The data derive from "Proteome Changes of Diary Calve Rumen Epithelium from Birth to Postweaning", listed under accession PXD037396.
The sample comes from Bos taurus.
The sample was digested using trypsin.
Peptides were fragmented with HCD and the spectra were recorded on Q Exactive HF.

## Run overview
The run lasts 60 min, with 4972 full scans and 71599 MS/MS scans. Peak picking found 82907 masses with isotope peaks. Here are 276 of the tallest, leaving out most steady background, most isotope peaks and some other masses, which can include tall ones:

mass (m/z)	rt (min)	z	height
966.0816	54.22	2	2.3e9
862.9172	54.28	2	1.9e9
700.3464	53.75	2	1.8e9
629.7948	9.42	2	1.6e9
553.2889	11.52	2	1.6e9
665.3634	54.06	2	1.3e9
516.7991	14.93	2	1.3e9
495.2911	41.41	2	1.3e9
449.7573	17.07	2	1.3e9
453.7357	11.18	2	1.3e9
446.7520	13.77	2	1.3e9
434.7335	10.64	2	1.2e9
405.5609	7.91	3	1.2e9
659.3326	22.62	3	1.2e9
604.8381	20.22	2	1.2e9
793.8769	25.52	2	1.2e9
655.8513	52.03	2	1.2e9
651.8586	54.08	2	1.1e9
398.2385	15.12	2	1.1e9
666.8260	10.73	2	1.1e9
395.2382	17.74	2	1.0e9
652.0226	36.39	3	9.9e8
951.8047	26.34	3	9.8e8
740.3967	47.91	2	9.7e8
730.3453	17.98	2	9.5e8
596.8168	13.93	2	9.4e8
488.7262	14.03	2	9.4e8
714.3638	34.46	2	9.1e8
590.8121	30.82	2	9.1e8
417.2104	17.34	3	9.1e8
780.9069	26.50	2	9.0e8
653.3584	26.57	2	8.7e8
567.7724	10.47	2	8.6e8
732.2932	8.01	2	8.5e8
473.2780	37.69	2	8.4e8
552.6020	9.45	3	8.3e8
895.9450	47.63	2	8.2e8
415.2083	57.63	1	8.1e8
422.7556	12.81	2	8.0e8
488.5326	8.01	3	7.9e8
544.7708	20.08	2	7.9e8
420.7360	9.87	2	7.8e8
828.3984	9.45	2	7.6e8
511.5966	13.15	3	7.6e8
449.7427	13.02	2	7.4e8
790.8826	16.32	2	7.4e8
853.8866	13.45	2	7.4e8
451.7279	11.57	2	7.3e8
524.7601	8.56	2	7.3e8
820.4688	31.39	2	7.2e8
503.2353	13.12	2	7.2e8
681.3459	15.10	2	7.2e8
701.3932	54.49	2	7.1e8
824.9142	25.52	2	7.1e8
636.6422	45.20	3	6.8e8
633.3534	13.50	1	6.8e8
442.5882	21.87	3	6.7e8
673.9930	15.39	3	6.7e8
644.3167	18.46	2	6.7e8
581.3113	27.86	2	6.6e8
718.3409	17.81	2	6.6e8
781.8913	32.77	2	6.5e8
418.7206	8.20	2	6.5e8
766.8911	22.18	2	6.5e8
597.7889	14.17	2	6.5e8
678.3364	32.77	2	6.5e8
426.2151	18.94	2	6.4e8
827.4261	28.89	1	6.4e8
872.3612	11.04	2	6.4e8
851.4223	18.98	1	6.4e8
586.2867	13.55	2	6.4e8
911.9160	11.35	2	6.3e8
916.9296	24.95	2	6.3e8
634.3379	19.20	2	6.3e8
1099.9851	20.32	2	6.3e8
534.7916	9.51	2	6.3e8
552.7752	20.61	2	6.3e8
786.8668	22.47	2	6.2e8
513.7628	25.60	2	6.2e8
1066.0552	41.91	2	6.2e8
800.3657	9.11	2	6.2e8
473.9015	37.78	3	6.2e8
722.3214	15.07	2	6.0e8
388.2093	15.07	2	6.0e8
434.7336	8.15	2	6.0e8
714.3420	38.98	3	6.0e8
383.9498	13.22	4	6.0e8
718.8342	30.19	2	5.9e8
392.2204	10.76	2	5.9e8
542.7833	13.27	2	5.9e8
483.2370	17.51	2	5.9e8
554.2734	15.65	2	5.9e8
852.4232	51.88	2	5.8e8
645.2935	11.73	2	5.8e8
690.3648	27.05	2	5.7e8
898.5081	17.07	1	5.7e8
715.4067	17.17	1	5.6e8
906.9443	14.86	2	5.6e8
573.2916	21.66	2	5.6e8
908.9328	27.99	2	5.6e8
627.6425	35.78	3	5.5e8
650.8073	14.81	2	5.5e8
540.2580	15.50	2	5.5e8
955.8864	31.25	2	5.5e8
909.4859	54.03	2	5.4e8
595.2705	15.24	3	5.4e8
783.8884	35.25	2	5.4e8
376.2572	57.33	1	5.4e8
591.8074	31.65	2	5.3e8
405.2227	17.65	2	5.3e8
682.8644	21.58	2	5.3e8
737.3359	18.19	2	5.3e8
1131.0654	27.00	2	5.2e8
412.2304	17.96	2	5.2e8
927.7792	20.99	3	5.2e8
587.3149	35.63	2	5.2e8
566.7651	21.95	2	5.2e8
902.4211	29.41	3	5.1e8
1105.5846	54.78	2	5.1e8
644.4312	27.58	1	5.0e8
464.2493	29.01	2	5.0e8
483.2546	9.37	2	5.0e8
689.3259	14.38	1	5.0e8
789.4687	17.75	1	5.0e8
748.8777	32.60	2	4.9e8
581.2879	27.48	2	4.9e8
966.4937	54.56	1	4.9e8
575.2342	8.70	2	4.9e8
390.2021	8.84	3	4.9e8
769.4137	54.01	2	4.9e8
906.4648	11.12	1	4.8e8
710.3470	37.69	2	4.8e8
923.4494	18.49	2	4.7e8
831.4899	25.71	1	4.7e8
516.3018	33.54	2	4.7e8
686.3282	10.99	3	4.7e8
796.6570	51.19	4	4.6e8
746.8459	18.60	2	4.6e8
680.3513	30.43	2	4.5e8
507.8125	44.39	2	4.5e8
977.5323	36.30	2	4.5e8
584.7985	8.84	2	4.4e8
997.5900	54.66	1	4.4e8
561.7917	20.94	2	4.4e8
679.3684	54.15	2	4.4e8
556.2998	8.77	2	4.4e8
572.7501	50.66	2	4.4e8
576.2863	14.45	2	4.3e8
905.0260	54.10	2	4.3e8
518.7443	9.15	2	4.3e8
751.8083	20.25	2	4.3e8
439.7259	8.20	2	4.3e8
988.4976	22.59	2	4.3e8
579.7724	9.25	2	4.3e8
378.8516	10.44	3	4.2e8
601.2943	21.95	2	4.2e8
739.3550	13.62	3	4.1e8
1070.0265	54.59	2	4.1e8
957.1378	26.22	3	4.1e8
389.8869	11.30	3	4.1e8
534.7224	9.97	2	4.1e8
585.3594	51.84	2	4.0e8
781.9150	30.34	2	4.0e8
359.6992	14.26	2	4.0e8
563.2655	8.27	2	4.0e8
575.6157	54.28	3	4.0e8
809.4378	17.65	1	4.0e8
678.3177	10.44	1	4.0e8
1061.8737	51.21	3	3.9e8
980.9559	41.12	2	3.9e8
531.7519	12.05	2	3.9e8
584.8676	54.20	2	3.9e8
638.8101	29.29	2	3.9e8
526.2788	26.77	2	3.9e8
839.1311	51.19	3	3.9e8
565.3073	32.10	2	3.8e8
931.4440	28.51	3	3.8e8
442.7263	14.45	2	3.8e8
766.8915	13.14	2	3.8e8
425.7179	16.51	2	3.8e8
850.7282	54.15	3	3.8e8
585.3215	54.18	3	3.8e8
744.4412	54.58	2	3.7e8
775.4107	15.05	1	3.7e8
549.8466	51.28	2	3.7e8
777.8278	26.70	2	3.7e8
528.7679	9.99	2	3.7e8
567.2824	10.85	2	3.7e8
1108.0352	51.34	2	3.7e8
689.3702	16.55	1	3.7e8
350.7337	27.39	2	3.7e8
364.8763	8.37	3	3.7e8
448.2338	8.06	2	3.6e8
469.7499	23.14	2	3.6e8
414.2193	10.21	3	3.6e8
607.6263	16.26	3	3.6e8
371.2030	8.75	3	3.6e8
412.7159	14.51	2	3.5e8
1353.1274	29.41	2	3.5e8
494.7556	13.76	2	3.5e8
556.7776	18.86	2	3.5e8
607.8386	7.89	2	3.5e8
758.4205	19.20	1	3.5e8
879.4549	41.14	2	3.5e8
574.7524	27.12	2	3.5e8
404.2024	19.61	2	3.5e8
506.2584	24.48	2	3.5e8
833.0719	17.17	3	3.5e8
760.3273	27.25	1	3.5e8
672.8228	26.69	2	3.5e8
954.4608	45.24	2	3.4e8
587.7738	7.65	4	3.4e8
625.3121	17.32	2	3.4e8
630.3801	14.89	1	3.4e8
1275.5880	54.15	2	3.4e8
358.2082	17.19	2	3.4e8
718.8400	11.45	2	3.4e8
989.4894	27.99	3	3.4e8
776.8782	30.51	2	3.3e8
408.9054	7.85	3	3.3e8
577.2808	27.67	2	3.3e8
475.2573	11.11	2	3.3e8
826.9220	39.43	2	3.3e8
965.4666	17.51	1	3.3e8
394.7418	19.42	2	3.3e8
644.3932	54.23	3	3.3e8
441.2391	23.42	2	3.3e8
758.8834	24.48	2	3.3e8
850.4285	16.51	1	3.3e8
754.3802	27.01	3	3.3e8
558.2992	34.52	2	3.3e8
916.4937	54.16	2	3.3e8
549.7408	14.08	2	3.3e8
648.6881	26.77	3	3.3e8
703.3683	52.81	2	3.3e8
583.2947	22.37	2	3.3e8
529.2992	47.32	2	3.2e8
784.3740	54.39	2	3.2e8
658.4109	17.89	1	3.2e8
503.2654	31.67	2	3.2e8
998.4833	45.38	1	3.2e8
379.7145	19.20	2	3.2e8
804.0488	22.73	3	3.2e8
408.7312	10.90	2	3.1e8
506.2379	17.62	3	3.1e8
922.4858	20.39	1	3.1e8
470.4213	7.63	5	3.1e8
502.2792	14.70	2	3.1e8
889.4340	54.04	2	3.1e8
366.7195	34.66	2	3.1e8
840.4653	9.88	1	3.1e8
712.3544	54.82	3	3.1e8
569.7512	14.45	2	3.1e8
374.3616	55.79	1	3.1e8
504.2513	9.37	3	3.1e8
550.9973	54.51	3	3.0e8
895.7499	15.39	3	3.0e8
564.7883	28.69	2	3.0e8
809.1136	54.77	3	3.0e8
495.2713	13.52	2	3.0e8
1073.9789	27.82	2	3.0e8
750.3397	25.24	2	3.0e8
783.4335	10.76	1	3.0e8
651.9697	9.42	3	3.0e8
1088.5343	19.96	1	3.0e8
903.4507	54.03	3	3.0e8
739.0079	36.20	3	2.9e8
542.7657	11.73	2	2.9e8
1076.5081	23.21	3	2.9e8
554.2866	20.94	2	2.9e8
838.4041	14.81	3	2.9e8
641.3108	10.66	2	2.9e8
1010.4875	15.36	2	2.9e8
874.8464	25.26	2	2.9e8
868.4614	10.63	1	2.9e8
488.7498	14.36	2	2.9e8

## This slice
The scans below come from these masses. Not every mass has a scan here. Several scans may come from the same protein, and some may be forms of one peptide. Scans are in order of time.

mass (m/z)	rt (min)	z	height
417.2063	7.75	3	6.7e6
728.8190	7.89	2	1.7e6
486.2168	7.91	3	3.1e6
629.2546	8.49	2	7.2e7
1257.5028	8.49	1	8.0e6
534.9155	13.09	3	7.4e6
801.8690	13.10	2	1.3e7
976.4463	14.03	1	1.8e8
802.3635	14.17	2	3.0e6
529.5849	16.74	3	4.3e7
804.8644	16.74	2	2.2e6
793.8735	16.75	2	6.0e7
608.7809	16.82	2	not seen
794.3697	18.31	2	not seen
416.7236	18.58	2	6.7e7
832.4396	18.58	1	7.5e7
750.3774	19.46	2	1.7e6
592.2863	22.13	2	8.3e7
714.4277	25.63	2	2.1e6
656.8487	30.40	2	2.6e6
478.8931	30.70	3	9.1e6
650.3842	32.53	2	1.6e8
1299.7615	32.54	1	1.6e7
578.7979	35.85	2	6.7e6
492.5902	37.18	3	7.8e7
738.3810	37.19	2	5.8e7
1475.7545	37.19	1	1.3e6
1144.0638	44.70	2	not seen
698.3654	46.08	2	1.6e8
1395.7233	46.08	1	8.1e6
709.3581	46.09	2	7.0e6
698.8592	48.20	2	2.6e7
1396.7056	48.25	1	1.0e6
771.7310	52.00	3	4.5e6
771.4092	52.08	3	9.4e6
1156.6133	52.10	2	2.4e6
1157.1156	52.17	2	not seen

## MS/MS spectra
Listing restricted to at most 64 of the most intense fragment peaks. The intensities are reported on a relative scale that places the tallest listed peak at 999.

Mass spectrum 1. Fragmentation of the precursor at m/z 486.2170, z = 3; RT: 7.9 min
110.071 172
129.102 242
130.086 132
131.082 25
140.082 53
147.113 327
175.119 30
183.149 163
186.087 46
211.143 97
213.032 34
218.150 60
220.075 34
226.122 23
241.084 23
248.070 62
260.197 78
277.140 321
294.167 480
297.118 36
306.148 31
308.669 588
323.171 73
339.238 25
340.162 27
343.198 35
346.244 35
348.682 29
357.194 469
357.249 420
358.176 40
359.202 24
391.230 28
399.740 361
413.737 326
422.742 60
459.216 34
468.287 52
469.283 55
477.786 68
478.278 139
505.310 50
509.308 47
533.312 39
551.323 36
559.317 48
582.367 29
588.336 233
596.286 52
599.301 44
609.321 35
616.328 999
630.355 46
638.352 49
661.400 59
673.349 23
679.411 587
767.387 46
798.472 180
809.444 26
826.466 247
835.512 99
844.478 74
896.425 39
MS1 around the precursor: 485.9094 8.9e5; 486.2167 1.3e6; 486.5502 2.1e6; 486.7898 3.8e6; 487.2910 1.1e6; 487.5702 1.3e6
Plausible peptides:
* SC(+57.02)QGQEEEYKAK (fairly high)
Source protein: Keratin, type II cytoskeletal 78 (KRT78, A6QNX5) (or a close relative)
Ions assigned: y1 (147.113) | y1-H2O (129.102) | y1-NH3 (130.086) | b2 (248.070) | y2 (218.150) | y10-H2O++ (596.286) | y5 (638.352) | y4 (509.308) | y6 (767.387) | y3 (346.244) | a2 (220.075)

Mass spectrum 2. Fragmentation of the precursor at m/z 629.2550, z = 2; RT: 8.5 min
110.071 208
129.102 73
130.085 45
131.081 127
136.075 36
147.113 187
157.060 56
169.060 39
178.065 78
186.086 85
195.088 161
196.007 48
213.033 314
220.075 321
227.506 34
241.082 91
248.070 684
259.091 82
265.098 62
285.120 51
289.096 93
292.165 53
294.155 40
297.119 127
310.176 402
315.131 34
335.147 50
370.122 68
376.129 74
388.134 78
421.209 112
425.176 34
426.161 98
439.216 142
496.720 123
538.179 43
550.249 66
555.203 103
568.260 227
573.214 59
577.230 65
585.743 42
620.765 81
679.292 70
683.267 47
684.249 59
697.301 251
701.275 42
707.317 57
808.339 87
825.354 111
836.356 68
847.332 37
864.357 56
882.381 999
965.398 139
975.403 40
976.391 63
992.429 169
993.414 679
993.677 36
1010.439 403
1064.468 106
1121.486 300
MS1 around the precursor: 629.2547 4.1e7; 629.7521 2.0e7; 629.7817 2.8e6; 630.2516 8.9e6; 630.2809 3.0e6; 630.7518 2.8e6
Against scan 1, the neutral mass is about 199.13 Da lighter. Shared peaks include that scan's b2 and y1. Shifted by that mass: that scan's y4 to 310.176 (y2 here), y5 to 439.216 (y3 here), y6 to 568.260 (y4 here).
Plausible peptides:
* SC(+57.02)QGQEEEYK (high)
Source protein: Keratin, type II cytoskeletal 78 (KRT78, A6QNX5) (or a close relative)
Ions assigned: y7 (882.381) | b2 (248.070) | y8-NH3 (993.414) | y8 (1010.439) | y2 (310.176) | a2 (220.075) | y5 (697.301) | y4 (568.260) | y1 (147.113) | y8-H2O (992.429) | y3 (439.216) | internal GQE-H2O (297.119) | y8-H2O++ (496.720) | y3-H2O (421.209) | y6 (825.354) | internal C(+57.02)Q (289.096) | internal EE-H2O (241.082) | y6-NH3 (808.339) | internal QG (186.086) | internal EE (259.091) | internal EEE (388.134) | b3 (376.129) | y1-H2O (129.102) | y5-H2O (679.292) | internal EEE-H2O (370.122) | y4-H2O (550.249) | y9-NH3++ (577.230) | y2-H2O (292.165) | y1-NH3 (130.085) | y9++ (585.743) | Y immonium (136.075) | internal GQE (315.131)

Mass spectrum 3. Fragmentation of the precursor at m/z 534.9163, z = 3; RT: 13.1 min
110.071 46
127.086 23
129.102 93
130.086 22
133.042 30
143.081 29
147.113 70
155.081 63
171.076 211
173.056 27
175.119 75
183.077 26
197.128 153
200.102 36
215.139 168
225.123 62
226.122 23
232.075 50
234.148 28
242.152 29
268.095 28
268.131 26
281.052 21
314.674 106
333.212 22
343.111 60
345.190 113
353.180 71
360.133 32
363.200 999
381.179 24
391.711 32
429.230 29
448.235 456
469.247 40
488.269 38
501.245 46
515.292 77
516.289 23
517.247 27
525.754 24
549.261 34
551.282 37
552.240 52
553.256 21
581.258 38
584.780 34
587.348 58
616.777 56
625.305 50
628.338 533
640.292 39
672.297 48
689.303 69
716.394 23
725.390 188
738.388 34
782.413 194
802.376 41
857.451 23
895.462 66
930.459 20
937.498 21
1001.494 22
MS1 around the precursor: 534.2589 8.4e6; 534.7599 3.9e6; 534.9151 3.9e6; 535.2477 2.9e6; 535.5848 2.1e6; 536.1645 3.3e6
Plausible peptides:
* ELQAC(+57.02)AQLHGNSM(+15.99)K (high)
Source protein: Keratin, type II cytoskeletal 78 (KRT78, A6QNX5) (or a close relative)
Ions assigned: a2 (215.139) | y1-H2O (129.102) | b3-H2O (353.180) | y1 (147.113) | y6 (689.303) | b2-H2O (225.123) | y11++ (616.777) | y5 (552.240) | y6-CH4SO (625.305) | y12-NH3++ (672.297) | y9++ (501.245) | H immonium (110.071) | y7 (802.376) | y9-CH4SO++ (469.247) | y10++ (581.258) | y10-CH4SO++ (549.261) | y11-CH4SO++ (584.780) | y7-CH4SO (738.388) | C(cam) immonium (133.042) | b9-H2O++ (517.247) | y3 (381.179) | y1-NH3 (130.086) | y9 (1001.494) | y8 (930.459)

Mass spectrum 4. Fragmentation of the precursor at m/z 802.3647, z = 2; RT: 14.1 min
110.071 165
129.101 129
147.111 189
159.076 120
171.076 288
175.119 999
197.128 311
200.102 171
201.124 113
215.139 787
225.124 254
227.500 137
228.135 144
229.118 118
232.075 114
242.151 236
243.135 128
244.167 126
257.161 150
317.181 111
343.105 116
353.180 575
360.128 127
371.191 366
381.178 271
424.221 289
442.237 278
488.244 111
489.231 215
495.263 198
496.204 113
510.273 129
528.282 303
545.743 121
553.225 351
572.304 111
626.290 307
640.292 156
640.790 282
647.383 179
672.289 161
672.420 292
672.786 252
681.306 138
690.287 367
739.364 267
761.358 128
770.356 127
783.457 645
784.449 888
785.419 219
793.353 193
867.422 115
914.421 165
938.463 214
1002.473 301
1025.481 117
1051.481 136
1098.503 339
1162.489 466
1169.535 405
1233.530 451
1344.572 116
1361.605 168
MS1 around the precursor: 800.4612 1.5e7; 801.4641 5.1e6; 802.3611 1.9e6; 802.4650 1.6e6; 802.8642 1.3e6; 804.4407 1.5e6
Compared with scan 3, the neutral mass is about 0.99 Da heavier. The peaks in common include scan 3's y1 and y3. Moved by the same mass: scan 3's y5 to 553.225, y6 to 690.287, y9 to 1002.473.
Plausible peptides:
* ELQAC(+57.02)AQLHGN(+0.98)SM(+15.99)K (high)
Source protein: Keratin, type II cytoskeletal 78 (KRT78, A6QNX5) (or a close relative)
Ions assigned: a2 (215.139) | b3-H2O (353.180) | y10 (1162.489) | y11 (1233.530) | y11-CH4SO (1169.535) | y6 (690.287) | b3 (371.191) | y5 (553.225) | y6-CH4SO (626.290) | y9 (1002.473) | b4-H2O (424.221) | b4 (442.237) | y3 (381.178) | b2-H2O (225.124) | y12-NH3++ (672.786) | internal LQ (242.151) | y5-CH4SO (489.231) | y9-CH4SO (938.463) | precursor-H2O++ (793.353) | y1 (147.111) | internal QA (200.102) | y12 (1361.605) | H immonium (110.071) | y8-NH3 (914.421) | y6-H2O (672.289) | y12++ (681.306) | b9 (1051.481) | y1-H2O (129.101) | b2 (243.135) | y12-NH3 (1344.572) | internal AC(+57.02) (232.075) | y4 (496.204) | y3-CH4SO (317.181)

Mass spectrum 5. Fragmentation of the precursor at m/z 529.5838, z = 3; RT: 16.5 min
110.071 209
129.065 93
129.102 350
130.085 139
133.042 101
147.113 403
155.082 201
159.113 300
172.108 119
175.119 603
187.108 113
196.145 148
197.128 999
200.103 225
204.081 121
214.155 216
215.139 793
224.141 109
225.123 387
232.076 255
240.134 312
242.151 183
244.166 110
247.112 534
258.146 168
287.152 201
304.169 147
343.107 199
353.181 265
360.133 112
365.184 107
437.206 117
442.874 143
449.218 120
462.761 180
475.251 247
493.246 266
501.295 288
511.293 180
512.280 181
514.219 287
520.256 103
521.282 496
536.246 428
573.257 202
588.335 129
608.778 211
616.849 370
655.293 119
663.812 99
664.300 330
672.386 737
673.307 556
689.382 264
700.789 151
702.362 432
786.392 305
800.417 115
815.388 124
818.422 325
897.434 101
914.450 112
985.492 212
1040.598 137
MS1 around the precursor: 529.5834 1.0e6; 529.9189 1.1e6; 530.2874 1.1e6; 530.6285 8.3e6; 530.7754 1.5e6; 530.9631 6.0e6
Relative to scan 3, this peptide measures about 16.00 Da lighter. The peaks in common include scan 3's y1. Shifted by that mass, divided by the ion's charge: that scan's y3 to 365.184, y5 to 536.246, y7 to 786.392, y9 to 985.492, y9++ to 493.246.
Plausible peptides:
* ELQAC(+57.02)AQLHGNSMK (high)
Source protein: Keratin, type II cytoskeletal 78 (KRT78, A6QNX5) (or a close relative)
Ions assigned: a2 (215.139) | b6 (673.307) | y5 (536.246) | y1 (147.113) | b2-H2O (225.123) | y1-H2O (129.102) | y12-NH3++ (664.300) | y7 (786.392) | y9++ (493.246) | b3-H2O (353.181) | y9 (985.492) | y11++ (608.778) | H immonium (110.071) | y10++ (573.257) | y1-NH3 (130.085) | y8-NH3++ (449.218) | b12++ (655.293) | b8 (914.450) | internal QAC(+57.02) (360.133) | y3 (365.184) | C(cam) immonium (133.042) | y8-NH3 (897.434) | y12-H2O++ (663.812)

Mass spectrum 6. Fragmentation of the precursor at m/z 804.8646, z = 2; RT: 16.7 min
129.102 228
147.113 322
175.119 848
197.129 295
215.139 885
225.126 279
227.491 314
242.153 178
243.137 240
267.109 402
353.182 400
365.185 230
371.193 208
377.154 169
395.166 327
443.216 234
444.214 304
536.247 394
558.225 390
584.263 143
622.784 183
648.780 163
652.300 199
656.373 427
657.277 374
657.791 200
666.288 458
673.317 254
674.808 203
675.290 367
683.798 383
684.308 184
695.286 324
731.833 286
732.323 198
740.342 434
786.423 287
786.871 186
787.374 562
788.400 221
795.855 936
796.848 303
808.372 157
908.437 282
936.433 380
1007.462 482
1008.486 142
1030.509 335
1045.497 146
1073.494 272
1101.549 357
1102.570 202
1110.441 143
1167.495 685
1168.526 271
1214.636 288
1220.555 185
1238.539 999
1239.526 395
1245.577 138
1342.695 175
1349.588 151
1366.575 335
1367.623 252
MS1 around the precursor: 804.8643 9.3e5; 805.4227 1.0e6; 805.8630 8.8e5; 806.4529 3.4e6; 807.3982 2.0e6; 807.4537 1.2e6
Plausible peptides: no reliable match

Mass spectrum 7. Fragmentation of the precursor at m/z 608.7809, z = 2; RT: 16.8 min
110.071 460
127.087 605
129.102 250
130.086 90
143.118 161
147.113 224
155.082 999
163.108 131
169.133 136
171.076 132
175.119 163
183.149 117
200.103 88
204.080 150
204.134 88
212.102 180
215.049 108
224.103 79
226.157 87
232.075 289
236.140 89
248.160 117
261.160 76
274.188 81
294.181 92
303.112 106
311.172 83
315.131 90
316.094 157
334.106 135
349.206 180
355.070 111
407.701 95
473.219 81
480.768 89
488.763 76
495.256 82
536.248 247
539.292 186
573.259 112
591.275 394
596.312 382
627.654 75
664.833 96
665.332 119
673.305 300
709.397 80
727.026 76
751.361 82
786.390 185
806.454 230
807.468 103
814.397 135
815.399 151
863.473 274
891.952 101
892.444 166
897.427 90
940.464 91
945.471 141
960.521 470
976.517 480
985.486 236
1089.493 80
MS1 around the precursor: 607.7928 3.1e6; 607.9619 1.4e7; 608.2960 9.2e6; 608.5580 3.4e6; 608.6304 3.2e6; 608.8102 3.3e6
Compared with scan 5, the neutral mass is about 370.18 Da lighter. Shared peaks include scan 5's y1, y5, y7, y9 and y10++.
Plausible peptides:
* AC(+57.02)AQLHGNSMK (high)
Source protein: Keratin, type II cytoskeletal 78 (KRT78, A6QNX5) (or a close relative)
Ions assigned: H immonium (110.071) | y6 (673.305) | b2 (232.075) | y1-H2O (129.102) | y5 (536.248) | y9 (985.486) | y1 (147.113) | y7 (786.390) | a2 (204.080) | y10++ (573.259) | b3 (303.112) | y1-NH3 (130.086) | y8-NH3 (897.427) | internal C(+57.02)AQL (473.219)

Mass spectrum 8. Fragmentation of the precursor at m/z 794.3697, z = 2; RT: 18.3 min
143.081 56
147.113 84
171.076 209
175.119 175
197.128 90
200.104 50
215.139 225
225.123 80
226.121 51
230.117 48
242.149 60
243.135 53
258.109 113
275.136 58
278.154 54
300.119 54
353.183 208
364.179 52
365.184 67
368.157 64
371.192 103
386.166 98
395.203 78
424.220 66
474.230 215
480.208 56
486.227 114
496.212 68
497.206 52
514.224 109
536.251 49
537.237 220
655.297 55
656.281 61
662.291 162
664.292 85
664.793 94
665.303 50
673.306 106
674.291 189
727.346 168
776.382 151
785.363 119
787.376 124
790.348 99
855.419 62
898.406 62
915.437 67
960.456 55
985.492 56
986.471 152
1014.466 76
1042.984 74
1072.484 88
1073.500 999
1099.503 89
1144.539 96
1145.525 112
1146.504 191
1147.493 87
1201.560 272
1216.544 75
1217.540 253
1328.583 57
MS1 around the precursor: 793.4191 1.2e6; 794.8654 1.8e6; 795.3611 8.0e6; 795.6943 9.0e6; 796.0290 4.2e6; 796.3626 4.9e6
Against scan 5, this peptide measures about 1.00 Da heavier. The peaks in common include scan 5's b6, y1 and y3. Moved by the same mass: that scan's y5 to 537.237, y7 to 787.376, y9 to 986.471.
Plausible peptides:
* ELQAC(+57.02)AQLHGN(+0.98)SMK (high)
Source protein: Keratin, type II cytoskeletal 78 (KRT78, A6QNX5) (or a close relative)
Ions assigned: y11 (1217.540) | a2 (215.139) | y5 (537.237) | b3-H2O (353.183) | y10 (1146.504) | y6 (674.291) | y9 (986.471) | y7 (787.376) | precursor-H2O++ (785.363) | b6 (673.306) | b3 (371.192) | y12-NH3++ (664.793) | y12-H2O++ (664.292) | y1 (147.113) | b2-H2O (225.123) | y3 (365.184) | y8 (915.437) | b4-H2O (424.220) | y8-NH3 (898.406) | b6-NH3 (656.281) | y12-NH3 (1328.583) | y4 (480.208) | b6-H2O (655.297) | y2 (278.154) | b2 (243.135)

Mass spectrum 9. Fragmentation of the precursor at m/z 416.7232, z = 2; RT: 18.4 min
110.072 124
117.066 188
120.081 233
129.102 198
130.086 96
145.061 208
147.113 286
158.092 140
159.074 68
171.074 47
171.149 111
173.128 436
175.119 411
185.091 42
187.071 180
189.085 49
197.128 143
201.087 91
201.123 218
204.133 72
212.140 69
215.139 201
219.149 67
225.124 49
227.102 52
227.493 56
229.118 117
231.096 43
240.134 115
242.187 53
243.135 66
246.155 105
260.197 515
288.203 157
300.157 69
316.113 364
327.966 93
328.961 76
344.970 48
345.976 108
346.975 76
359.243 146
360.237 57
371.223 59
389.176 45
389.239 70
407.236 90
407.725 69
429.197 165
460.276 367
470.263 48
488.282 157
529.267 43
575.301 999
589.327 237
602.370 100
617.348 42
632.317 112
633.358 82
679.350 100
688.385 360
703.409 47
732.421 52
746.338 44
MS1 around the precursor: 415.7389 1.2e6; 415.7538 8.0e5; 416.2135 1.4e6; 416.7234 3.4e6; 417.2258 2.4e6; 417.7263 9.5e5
Plausible peptides:
* GSLDAELK (high)
Source protein: Keratin, type II cytoskeletal 78 (KRT78, A6QNX5) (or a close relative)
Ions assigned: y5 (575.301) | y2 (260.197) | y4 (460.276) | internal DAE (316.113) | y6 (688.385) | y1 (147.113) | b2 (145.061) | y1-H2O (129.102) | a2 (117.066) | internal LDAE (429.197) | b3-H2O (240.134) | y1-NH3 (130.086) | y3 (389.239) | internal LDA (300.157) | y2-H2O (242.187)

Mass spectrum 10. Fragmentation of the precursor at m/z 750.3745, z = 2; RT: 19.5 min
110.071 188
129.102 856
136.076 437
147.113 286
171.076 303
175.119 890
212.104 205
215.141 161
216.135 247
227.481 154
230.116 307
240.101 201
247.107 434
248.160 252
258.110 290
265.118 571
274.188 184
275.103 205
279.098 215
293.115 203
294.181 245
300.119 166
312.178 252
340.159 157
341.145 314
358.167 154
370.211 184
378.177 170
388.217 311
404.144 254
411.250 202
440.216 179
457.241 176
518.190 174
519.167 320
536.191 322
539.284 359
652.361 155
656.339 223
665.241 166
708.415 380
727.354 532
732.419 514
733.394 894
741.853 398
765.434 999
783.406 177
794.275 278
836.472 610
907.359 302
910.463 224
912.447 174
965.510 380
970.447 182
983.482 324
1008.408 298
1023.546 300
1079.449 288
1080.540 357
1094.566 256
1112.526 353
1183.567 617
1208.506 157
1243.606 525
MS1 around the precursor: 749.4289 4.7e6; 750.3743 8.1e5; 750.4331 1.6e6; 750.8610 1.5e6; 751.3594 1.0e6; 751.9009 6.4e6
Plausible peptides:
* TSKAEAEMLYQTK (high)
Source protein: Keratin, type II cytoskeletal 78 (KRT78, A6QNX5) (or a close relative)
Ions assigned: y1-H2O (129.102) | y10 (1183.567) | Y immonium (136.076) | precursor-NH3++ (741.853) | y4 (539.284) | y9 (1112.526) | y8 (983.482) | b4 (388.217) | b2-H2O (171.076) | y1 (147.113) | y2 (248.160) | y11++ (656.339) | b4-H2O (370.211) | y6 (783.406) | y7 (912.447) | y5 (652.361)

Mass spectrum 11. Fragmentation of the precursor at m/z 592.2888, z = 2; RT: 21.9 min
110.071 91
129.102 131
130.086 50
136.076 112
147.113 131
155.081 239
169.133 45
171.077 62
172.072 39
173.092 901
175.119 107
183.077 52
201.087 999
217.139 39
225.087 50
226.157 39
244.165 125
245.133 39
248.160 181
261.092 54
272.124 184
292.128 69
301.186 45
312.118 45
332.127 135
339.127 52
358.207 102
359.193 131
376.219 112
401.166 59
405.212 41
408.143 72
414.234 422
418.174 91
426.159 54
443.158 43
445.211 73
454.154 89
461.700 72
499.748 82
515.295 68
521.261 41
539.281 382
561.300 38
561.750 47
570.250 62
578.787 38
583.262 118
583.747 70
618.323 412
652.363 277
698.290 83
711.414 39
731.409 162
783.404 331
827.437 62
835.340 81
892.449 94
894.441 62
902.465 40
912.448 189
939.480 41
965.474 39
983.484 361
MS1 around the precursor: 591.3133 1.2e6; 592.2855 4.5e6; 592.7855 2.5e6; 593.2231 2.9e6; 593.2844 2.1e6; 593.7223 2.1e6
Against scan 10, the neutral mass is about 316.17 Da lighter. Shared peaks include scan 10's y1, y2, y4, y5, y6, y7 and y8.
Plausible peptides:
* AEAEMLYQTK (high)
Source protein: Keratin, type II cytoskeletal 78 (KRT78, A6QNX5) (or a close relative)
Ions assigned: b2 (201.087) | a2 (173.092) | y4 (539.281) | y8 (983.484) | y6 (783.404) | y5 (652.363) | y7 (912.448) | b3 (272.124) | y2 (248.160) | internal AEM (332.127) | y1 (147.113) | y1-H2O (129.102) | y3-NH3 (359.193) | y3 (376.219) | Y immonium (136.076) | y3-H2O (358.207) | internal AEML (445.211) | internal YQ (292.128) | y7-H2O (894.441) | b4 (401.166) | internal EM (261.092) | b2-H2O (183.077) | y1-NH3 (130.086) | internal LYQ (405.212) | internal ML-CO (217.139) | internal ML (245.133) | y8-H2O (965.474)

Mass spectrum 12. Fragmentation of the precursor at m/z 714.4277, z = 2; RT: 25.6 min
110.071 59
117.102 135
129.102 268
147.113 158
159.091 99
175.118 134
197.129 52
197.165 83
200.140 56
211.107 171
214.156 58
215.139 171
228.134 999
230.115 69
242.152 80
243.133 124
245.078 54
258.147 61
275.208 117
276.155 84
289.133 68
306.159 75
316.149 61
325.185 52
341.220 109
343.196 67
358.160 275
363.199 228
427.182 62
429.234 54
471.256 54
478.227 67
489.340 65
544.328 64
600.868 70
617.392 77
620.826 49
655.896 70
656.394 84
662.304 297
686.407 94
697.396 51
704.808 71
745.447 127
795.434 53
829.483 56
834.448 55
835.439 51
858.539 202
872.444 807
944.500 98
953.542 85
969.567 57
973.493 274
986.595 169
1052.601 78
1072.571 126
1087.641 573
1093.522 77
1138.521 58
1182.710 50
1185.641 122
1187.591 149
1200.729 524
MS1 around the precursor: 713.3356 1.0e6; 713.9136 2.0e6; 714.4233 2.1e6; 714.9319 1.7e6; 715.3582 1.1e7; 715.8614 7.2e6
Plausible peptides:
* VQITQLQQTIKK (high)
Source protein: Keratin, type II cytoskeletal 78 (KRT78, A6QNX5) (or a close relative)
Ions assigned: b2 (228.134) | y9 (1087.641) | y10 (1200.729) | y1-H2O (129.102) | y7 (858.539) | b2-NH3 (211.107) | internal IT (215.139) | y8 (986.595) | y1 (147.113) | y6 (745.447) | y2 (275.208) | b3 (341.220) | y11-NH3++ (656.394) | internal QI (242.152) | y5 (617.392) | y10++ (600.868) | y11-H2O++ (655.896) | internal TQ (230.115) | internal QIT (343.196) | y4 (489.340) | y9++ (544.328) | internal QI-CO (214.156) | y8-NH3 (969.567) | a2 (200.140) | internal QITQ (471.256) | internal IT-H2O (197.129) | internal QIT-H2O (325.185) | y10-H2O (1182.710)
Probable second peptide in the scan: IEDVTPIPSDSTR, 2+, precursor 715.36. Ions: y1 (175.118) | b2 (243.133) | b3 (358.160) | y3 (363.199) | y4 (478.227) | y6 (662.304) | y8 (872.444) | y9 (973.493) | y11 (1187.591)

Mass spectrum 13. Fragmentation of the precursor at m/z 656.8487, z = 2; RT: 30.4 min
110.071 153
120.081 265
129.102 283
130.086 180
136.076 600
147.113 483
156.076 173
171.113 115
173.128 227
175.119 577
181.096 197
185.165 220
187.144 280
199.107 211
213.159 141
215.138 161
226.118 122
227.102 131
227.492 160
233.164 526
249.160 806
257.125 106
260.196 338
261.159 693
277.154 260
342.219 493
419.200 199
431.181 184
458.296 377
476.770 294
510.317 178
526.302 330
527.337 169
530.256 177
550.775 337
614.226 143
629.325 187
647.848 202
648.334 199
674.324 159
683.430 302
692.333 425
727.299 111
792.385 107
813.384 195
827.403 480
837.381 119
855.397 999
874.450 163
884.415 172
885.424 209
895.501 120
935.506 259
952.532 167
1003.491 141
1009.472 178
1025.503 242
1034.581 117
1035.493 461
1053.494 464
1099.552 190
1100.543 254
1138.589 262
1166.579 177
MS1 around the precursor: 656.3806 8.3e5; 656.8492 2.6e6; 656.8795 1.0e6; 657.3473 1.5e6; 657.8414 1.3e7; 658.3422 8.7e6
Plausible peptides:
* RFDVSSYPTLK (high)
Source protein: Protein disulfide-isomerase A4 (PDIA4, Q29RV1)
Ions assigned: b7 (855.397) | Y immonium (136.076) | y1 (147.113) | a7 (827.403) | b9 (1053.494) | b9-H2O (1035.493) | b6 (692.333) | y4 (458.296) | y2 (260.196) | y1-H2O (129.102) | F immonium (120.081) | a10 (1138.589) | a9 (1025.503) | precursor-H2O++ (647.848) | precursor-NH3++ (648.334) | b3 (419.200) | y1-NH3 (130.086) | b10 (1166.579) | b6-H2O (674.324) | b7-H2O (837.381)

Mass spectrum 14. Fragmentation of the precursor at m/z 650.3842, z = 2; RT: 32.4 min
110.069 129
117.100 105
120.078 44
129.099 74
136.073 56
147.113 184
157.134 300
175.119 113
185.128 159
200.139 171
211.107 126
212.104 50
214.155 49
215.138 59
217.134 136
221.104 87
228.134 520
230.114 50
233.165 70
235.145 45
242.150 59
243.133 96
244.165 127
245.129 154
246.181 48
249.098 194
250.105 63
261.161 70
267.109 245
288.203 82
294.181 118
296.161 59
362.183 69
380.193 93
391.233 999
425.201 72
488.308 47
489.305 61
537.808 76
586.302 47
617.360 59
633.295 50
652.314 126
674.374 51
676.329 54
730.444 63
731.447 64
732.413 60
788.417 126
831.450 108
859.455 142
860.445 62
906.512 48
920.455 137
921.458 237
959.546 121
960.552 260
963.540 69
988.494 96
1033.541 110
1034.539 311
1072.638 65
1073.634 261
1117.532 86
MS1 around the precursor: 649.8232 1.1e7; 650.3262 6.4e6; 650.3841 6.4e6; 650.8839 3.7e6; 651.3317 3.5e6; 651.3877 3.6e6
Against scan 12, this peptide measures about 128.09 Da lighter. The peaks in common include scan 12's b2 and y1. Shifted by that mass: that scan's y5 to 489.305 (y4 here), y6 to 617.360 (y5 here), y7 to 730.444 (y6 here), y9 to 959.546 (y8 here), y10 to 1072.638 (y9 here).
Plausible peptides:
* VQITQLQQTIK (high)
Source protein: Keratin, type II cytoskeletal 78 (KRT78, A6QNX5) (or a close relative)
Ions assigned: b2 (228.134) | y1 (147.113) | a2 (200.139) | b2-NH3 (211.107) | y8 (959.546) | y9 (1072.638) | y6 (730.444) | y4 (489.305) | y5 (617.360)

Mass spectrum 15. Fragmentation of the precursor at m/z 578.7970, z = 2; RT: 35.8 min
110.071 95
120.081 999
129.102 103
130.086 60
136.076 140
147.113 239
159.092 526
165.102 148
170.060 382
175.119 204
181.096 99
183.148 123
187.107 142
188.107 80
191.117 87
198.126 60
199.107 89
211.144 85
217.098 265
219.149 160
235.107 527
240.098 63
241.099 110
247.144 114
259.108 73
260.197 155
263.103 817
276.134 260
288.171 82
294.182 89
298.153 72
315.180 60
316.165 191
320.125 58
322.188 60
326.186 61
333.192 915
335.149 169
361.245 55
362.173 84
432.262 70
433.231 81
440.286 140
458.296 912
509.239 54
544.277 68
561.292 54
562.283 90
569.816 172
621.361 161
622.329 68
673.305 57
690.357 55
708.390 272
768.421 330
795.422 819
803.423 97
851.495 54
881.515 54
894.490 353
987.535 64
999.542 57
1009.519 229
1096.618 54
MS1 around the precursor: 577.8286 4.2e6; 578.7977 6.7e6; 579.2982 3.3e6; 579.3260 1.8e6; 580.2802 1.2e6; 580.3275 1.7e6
Relative to scan 13, this peptide measures about 156.10 Da lighter. Shared peaks include that scan's y1, y2 and y4. Shifted by that mass: scan 13's b3 to 263.103 (b2 here).
Plausible peptides:
* FDVSSYPTLK (high)
Source protein: Protein disulfide-isomerase A4 (PDIA4, Q29RV1)
Ions assigned: F immonium (120.081) | y4 (458.296) | y7 (795.422) | b2 (263.103) | a2 (235.107) | y8 (894.490) | y6 (708.390) | y1 (147.113) | y9 (1009.519) | y5 (621.361) | y2 (260.197) | internal VS (187.107) | y4-H2O (440.286) | Y immonium (136.076) | y1-H2O (129.102) | internal PT-H2O (181.096) | internal PT (199.107) | b3 (362.173) | y1-NH3 (130.086) | y3 (361.245)

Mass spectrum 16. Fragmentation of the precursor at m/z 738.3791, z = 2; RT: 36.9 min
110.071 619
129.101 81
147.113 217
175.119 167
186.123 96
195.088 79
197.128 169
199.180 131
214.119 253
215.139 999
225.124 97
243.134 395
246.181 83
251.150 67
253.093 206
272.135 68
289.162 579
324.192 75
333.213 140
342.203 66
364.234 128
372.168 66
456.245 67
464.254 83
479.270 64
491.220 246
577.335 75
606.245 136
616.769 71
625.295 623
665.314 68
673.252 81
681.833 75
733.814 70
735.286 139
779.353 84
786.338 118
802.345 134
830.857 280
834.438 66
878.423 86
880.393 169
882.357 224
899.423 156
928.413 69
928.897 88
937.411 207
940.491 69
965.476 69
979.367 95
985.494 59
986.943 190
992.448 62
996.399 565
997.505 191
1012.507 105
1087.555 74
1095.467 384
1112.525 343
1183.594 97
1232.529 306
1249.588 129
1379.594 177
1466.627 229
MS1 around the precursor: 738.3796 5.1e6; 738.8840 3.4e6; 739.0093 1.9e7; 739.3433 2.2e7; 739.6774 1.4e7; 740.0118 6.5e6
Plausible peptides:
* LLHDYQELMSVK (high)
Source protein: Keratin, type II cytoskeletal 78 (KRT78, A6QNX5) (or a close relative)
Ions assigned: y10++ (625.295) | H immonium (110.071) | y9 (1112.525) | y1 (147.113) | y8 (997.505) | b7 (899.423) | y3 (333.213) | a2 (199.180) | y10 (1249.588) | b3 (364.234) | b8 (1012.507) | y4 (464.254) | y2 (246.181) | y1-H2O (129.101) | y11++ (681.833) | y5 (577.335) | y7 (834.438)
Probable second peptide in the scan: EIVNVGHSFHVNFEDSDNR, 3+, precursor 739.01. Ions: y1 (175.119) | b2 (243.134) | y2 (289.162) | b3 (342.203) | b4 (456.245) | y4 (491.220) | y5 (606.245) | y6 (735.286) | y7 (882.357) | y8 (996.399) | y9 (1095.467) | y10 (1232.529) | y11 (1379.594) | y12 (1466.627)

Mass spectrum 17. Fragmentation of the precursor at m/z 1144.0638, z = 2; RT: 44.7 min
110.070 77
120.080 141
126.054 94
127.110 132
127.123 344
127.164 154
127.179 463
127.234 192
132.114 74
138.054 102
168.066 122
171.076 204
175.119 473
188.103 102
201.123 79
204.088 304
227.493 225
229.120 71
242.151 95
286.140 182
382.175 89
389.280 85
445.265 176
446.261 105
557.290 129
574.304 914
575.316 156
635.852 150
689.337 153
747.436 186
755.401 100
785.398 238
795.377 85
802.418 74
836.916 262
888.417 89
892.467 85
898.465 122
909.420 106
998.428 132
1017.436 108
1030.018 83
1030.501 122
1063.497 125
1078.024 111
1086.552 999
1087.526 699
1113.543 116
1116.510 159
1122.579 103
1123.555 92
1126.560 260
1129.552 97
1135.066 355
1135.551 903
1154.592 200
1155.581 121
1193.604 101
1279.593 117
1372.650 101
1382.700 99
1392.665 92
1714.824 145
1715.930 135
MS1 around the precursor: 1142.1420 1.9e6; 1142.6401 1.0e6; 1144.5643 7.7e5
Plausible peptides:
* DLGLSESGEEVNAAILDEGGRR (high)
Source protein: Protein disulfide-isomerase A4 (PDIA4, Q29RV1)
Ions assigned: y21++ (1086.552) | y5 (574.304) | precursor-NH3++ (1135.551) | y1 (175.119) | precursor-H2O++ (1135.066) | y16++ (836.916) | y7-NH3 (785.398) | y11-NH3 (1154.592) | b3 (286.140) | y4 (445.265) | b11 (1116.510) | y6 (689.337) | y12++ (635.852) | y5-NH3 (557.290) | y8-NH3 (898.465) | y21-NH3++ (1078.024) | b10 (1017.436) | y13-NH3 (1382.700) | y20++ (1030.018) | a2 (201.123) | y7 (802.418) | b2 (229.120)

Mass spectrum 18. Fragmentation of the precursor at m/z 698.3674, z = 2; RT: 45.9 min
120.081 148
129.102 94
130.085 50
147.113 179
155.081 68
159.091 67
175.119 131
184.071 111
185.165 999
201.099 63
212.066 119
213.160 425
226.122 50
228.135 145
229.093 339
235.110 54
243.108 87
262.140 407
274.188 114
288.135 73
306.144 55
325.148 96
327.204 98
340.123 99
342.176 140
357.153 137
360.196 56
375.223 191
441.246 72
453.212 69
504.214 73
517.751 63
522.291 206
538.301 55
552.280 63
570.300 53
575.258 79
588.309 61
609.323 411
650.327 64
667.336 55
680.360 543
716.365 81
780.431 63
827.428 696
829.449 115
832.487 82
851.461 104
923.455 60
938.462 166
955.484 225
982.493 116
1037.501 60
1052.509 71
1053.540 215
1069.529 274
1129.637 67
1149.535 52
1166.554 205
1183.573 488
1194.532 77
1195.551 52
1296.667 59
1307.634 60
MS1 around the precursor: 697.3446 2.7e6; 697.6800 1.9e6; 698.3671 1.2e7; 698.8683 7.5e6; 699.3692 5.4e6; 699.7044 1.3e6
Plausible peptides:
* VLNNQFASFIDK (high)
Source protein: Keratin, type II cytoskeletal 78 (KRT78, A6QNX5) (or a close relative)
Ions assigned: a2 (185.165) | y7 (827.428) | y6 (680.360) | y10 (1183.573) | b2 (213.160) | y5 (609.323) | y2 (262.140) | internal NN (229.093) | y9 (1069.529) | y8 (955.484) | y4 (522.291) | y10-NH3 (1166.554) | y3 (375.223) | y1 (147.113) | y8-NH3 (938.462) | F immonium (120.081) | internal LN (228.135) | internal LNN (342.176) | internal NNQ (357.153) | b3 (327.204) | y1-H2O (129.102) | internal NQ (243.108) | b6 (716.365) | internal FAS-H2O (288.135) | b4 (441.246) | y9-NH3 (1052.509) | internal FASF (453.212) | internal NN-CO (201.099) | b5-NH3 (552.280) | y11 (1296.667) | internal FAS (306.144) | y1-NH3 (130.085)

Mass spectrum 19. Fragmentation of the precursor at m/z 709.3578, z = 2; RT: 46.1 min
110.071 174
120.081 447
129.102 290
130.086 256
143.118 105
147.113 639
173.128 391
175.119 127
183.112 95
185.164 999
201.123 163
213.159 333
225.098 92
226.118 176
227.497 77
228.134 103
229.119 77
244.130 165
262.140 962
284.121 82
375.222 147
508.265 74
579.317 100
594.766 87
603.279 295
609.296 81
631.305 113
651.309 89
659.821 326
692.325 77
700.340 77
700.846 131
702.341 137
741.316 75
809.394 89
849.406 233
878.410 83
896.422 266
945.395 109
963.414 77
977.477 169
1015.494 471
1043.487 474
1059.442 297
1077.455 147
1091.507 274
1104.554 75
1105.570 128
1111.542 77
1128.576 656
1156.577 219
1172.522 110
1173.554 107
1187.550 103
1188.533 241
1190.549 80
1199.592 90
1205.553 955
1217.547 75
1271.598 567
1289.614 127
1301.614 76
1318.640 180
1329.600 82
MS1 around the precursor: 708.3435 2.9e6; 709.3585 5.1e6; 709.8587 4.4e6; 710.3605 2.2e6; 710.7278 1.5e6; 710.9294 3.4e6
Plausible peptides: not identified

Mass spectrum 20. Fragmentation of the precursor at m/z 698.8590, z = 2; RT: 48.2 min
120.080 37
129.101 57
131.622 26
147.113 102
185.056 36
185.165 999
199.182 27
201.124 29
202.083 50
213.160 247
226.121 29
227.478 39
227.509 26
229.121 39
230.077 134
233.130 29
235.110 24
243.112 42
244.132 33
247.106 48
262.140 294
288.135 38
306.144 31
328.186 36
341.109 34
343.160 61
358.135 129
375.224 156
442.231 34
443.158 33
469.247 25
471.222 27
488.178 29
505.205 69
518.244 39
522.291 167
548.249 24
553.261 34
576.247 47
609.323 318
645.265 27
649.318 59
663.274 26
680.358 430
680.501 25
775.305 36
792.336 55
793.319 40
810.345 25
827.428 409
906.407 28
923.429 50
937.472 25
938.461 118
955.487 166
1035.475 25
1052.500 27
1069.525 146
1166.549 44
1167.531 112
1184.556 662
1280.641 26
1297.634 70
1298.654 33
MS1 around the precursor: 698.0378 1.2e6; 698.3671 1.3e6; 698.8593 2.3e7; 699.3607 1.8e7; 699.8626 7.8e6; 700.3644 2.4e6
Compared with scan 18, this peptide measures about 0.98 Da heavier. Recurring here: scan 18's y2, y3, y4, y5, y6, y7, y8 and y9. Shifted by that mass: scan 18's b3 to 328.186, b4 to 442.231, y10 to 1184.556, y11 to 1297.634.
Plausible peptides:
* VLN(+0.98)NQFASFIDK (high)
Source protein: Keratin, type II cytoskeletal 78 (KRT78, A6QNX5) (or a close relative)
Ions assigned: a2 (185.165) | y10 (1184.556) | y6 (680.358) | y7 (827.428) | y5 (609.323) | y2 (262.140) | b2 (213.160) | y4 (522.291) | y8 (955.487) | y3 (375.224) | y9 (1069.525) | internal N(+0.98)N (230.077) | internal N(+0.98)NQ (358.135) | y8-NH3 (938.461) | y10-NH3 (1167.531) | y1 (147.113) | y11 (1297.634) | internal N(+0.98)NQF (505.205) | internal LN(+0.98)N (343.160) | y11++ (649.318) | y1-H2O (129.101) | internal N(+0.98)N-CO (202.083) | y10-H2O (1166.549) | internal FAS-H2O (288.135) | F immonium (120.080) | b3 (328.186) | b4 (442.231) | b5-NH3 (553.261) | y2-H2O (244.132) | internal FAS (306.144) | y9-NH3 (1052.500) | internal LN(+0.98)NQ (471.222) | y8-H2O++ (469.247) | y8-H2O (937.472)

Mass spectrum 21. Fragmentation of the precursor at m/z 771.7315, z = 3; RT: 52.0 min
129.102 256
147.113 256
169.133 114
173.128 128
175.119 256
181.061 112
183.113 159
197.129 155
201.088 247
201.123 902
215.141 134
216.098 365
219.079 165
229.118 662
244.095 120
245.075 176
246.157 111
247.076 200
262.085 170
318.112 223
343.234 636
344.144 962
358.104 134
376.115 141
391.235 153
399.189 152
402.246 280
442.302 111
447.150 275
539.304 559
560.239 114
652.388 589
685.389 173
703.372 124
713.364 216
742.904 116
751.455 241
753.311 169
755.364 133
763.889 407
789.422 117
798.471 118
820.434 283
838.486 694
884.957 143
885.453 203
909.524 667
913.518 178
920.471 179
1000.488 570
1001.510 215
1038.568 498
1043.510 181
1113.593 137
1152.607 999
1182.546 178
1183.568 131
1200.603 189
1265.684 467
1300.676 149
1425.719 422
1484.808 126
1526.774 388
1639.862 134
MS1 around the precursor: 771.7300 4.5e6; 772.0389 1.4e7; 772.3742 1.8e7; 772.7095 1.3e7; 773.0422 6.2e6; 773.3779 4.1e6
Plausible peptides:
* DKLDGNELDLSLSDLNEVPVK (fairly high)
Ions assigned: y3 (343.234) | y1 (147.113) | y1-H2O (129.102) | y6 (685.389) | y7 (798.471) | y4 (442.302)

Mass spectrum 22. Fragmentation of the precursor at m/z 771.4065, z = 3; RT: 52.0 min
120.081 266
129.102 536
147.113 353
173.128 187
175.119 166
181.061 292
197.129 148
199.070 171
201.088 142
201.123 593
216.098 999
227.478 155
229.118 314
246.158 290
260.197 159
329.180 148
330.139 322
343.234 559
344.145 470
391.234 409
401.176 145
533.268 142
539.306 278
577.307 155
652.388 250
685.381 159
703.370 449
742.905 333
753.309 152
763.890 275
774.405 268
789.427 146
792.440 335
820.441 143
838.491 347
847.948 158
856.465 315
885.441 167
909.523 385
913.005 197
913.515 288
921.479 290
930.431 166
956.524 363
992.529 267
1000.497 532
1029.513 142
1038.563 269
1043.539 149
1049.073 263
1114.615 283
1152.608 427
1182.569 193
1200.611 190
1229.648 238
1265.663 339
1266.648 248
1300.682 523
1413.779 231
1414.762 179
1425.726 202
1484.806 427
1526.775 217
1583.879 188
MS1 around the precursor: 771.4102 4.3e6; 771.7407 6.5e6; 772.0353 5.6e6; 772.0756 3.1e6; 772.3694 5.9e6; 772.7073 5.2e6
Plausible peptides:
* SQNASLQVAIADAEQRGELALK (high)
Source protein: Keratin, type II cytoskeletal 78 (KRT78, A6QNX5) (or a close relative)
Ions assigned: b2 (216.098) | y1-H2O (129.102) | y12 (1300.682) | y14 (1484.806) | y18++ (956.524) | y1 (147.113) | y15++ (792.440) | y14++ (742.905) | b3 (330.139) | y16++ (856.465) | y10 (1114.615) | y20++ (1049.073) | y11 (1229.648) | y13 (1413.779) | y17++ (913.005) | y15 (1583.879) | b2-NH3 (199.070) | y2 (260.197) | y16-NH3++ (847.948) | internal SLQ (329.180) | b4 (401.176)
Probable second peptide in the scan: VEDMAELTC(+57.02)LNEASVLHNLR, 3+, precursor 772.04. Ions: y1 (175.119) | b2 (229.118) | b3 (344.145) | y4 (539.306) | y5 (652.388) | y7 (838.491) | y8 (909.523) | y9 (1038.563) | y10 (1152.608) | y12 (1425.726) | y13 (1526.775)

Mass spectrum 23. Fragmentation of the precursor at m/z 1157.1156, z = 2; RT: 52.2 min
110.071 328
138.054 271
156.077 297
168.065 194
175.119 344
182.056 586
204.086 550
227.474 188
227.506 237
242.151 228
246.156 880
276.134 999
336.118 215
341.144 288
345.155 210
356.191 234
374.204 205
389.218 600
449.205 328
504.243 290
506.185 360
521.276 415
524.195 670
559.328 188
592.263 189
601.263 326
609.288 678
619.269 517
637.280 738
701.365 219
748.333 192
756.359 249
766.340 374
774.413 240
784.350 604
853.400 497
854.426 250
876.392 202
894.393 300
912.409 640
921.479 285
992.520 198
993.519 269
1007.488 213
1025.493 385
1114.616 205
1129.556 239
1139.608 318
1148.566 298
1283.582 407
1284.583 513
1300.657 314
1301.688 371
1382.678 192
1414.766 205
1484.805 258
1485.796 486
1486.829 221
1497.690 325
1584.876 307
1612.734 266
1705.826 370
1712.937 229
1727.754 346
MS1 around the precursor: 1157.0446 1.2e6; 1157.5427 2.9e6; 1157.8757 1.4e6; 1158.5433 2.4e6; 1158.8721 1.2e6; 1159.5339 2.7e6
Plausible peptides:
* SQNASLQVAIADAEQ(+0.98)RGELALK (low)
* SQNASLQVAIADAEQRGELALK selected as M+1 (very low)
* ALYEKMVLPPDVGPRVDWAR selected as M+1 (very low)
Source protein: Keratin, type II cytoskeletal 78 (KRT78, A6QNX5) (or a close relative), if the peptide is right
Ions assigned (best match): y14 (1485.796) | y12 (1301.688) | y15 (1584.876) | y16 (1712.937) | y13 (1414.766)

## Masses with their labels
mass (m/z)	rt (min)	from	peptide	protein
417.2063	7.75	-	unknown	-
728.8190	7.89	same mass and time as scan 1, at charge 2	SC(+57.02)QGQEEEYKAK	KRT78 (or a close relative)
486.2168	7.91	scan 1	SC(+57.02)QGQEEEYKAK	KRT78 (or a close relative)
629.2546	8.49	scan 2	SC(+57.02)QGQEEEYK	KRT78 (or a close relative)
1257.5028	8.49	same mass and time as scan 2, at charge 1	SC(+57.02)QGQEEEYK	KRT78 (or a close relative)
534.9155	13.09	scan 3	ELQAC(+57.02)AQLHGNSM(+15.99)K	KRT78 (or a close relative)
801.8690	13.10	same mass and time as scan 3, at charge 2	ELQAC(+57.02)AQLHGNSM(+15.99)K	KRT78 (or a close relative)
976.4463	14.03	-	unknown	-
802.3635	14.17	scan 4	ELQAC(+57.02)AQLHGN(+0.98)SM(+15.99)K	KRT78 (or a close relative)
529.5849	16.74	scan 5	ELQAC(+57.02)AQLHGNSMK	KRT78 (or a close relative)
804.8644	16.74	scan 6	unknown	-
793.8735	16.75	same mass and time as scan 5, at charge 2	ELQAC(+57.02)AQLHGNSMK	KRT78 (or a close relative)
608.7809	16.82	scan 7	AC(+57.02)AQLHGNSMK	KRT78 (or a close relative)
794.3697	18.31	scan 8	ELQAC(+57.02)AQLHGN(+0.98)SMK	KRT78 (or a close relative)
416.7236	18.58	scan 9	GSLDAELK	KRT78 (or a close relative)
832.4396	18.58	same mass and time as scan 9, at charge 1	GSLDAELK	KRT78 (or a close relative)
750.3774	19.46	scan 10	TSKAEAEMLYQTK	KRT78 (or a close relative)
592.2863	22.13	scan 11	AEAEMLYQTK	KRT78 (or a close relative)
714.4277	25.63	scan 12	VQITQLQQTIKK	KRT78 (or a close relative)
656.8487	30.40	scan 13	RFDVSSYPTLK	PDIA4
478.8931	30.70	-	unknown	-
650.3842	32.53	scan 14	VQITQLQQTIK	KRT78 (or a close relative)
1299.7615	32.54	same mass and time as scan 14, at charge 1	VQITQLQQTIK	KRT78 (or a close relative)
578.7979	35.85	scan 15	FDVSSYPTLK	PDIA4
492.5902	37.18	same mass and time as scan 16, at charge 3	LLHDYQELMSVK	KRT78 (or a close relative)
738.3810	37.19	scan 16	LLHDYQELMSVK	KRT78 (or a close relative)
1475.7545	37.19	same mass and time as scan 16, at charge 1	LLHDYQELMSVK	KRT78 (or a close relative)
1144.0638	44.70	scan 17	DLGLSESGEEVNAAILDEGGRR	PDIA4
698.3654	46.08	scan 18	VLNNQFASFIDK	KRT78 (or a close relative)
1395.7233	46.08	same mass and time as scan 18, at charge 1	VLNNQFASFIDK	KRT78 (or a close relative)
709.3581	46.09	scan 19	unknown	-
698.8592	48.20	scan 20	VLN(+0.98)NQFASFIDK	KRT78 (or a close relative)
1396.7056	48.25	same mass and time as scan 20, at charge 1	VLN(+0.98)NQFASFIDK	KRT78 (or a close relative)
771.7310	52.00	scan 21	DKLDGNELDLSLSDLNEVPVK	-
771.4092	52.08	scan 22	SQNASLQVAIADAEQRGELALK	KRT78 (or a close relative)
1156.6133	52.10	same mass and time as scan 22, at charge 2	SQNASLQVAIADAEQRGELALK	KRT78 (or a close relative)
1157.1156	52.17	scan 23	SQNASLQVAIADAEQ(+0.98)RGELALK (only a guess)	KRT78 (or a close relative), if the peptide is right

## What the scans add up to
- Scans 1, 2, 3, 4, 5, 7, 8, 9, 10, 11, 12, 14, 16, 18, 20 and 22: 12 peptides of Keratin, type II cytoskeletal 78 (KRT78, A6QNX5). These scans cover residues 111-122, 175-194, 289-301, 304-317, 321-332, 342-363 and 386-397 of its 528 residues. Scan 23 may belong here too.
- Scans 13, 15 and 17: 3 peptides of Protein disulfide-isomerase A4 (PDIA4, Q29RV1). These scans cover residues 245-255 and 462-483 of its 643 residues.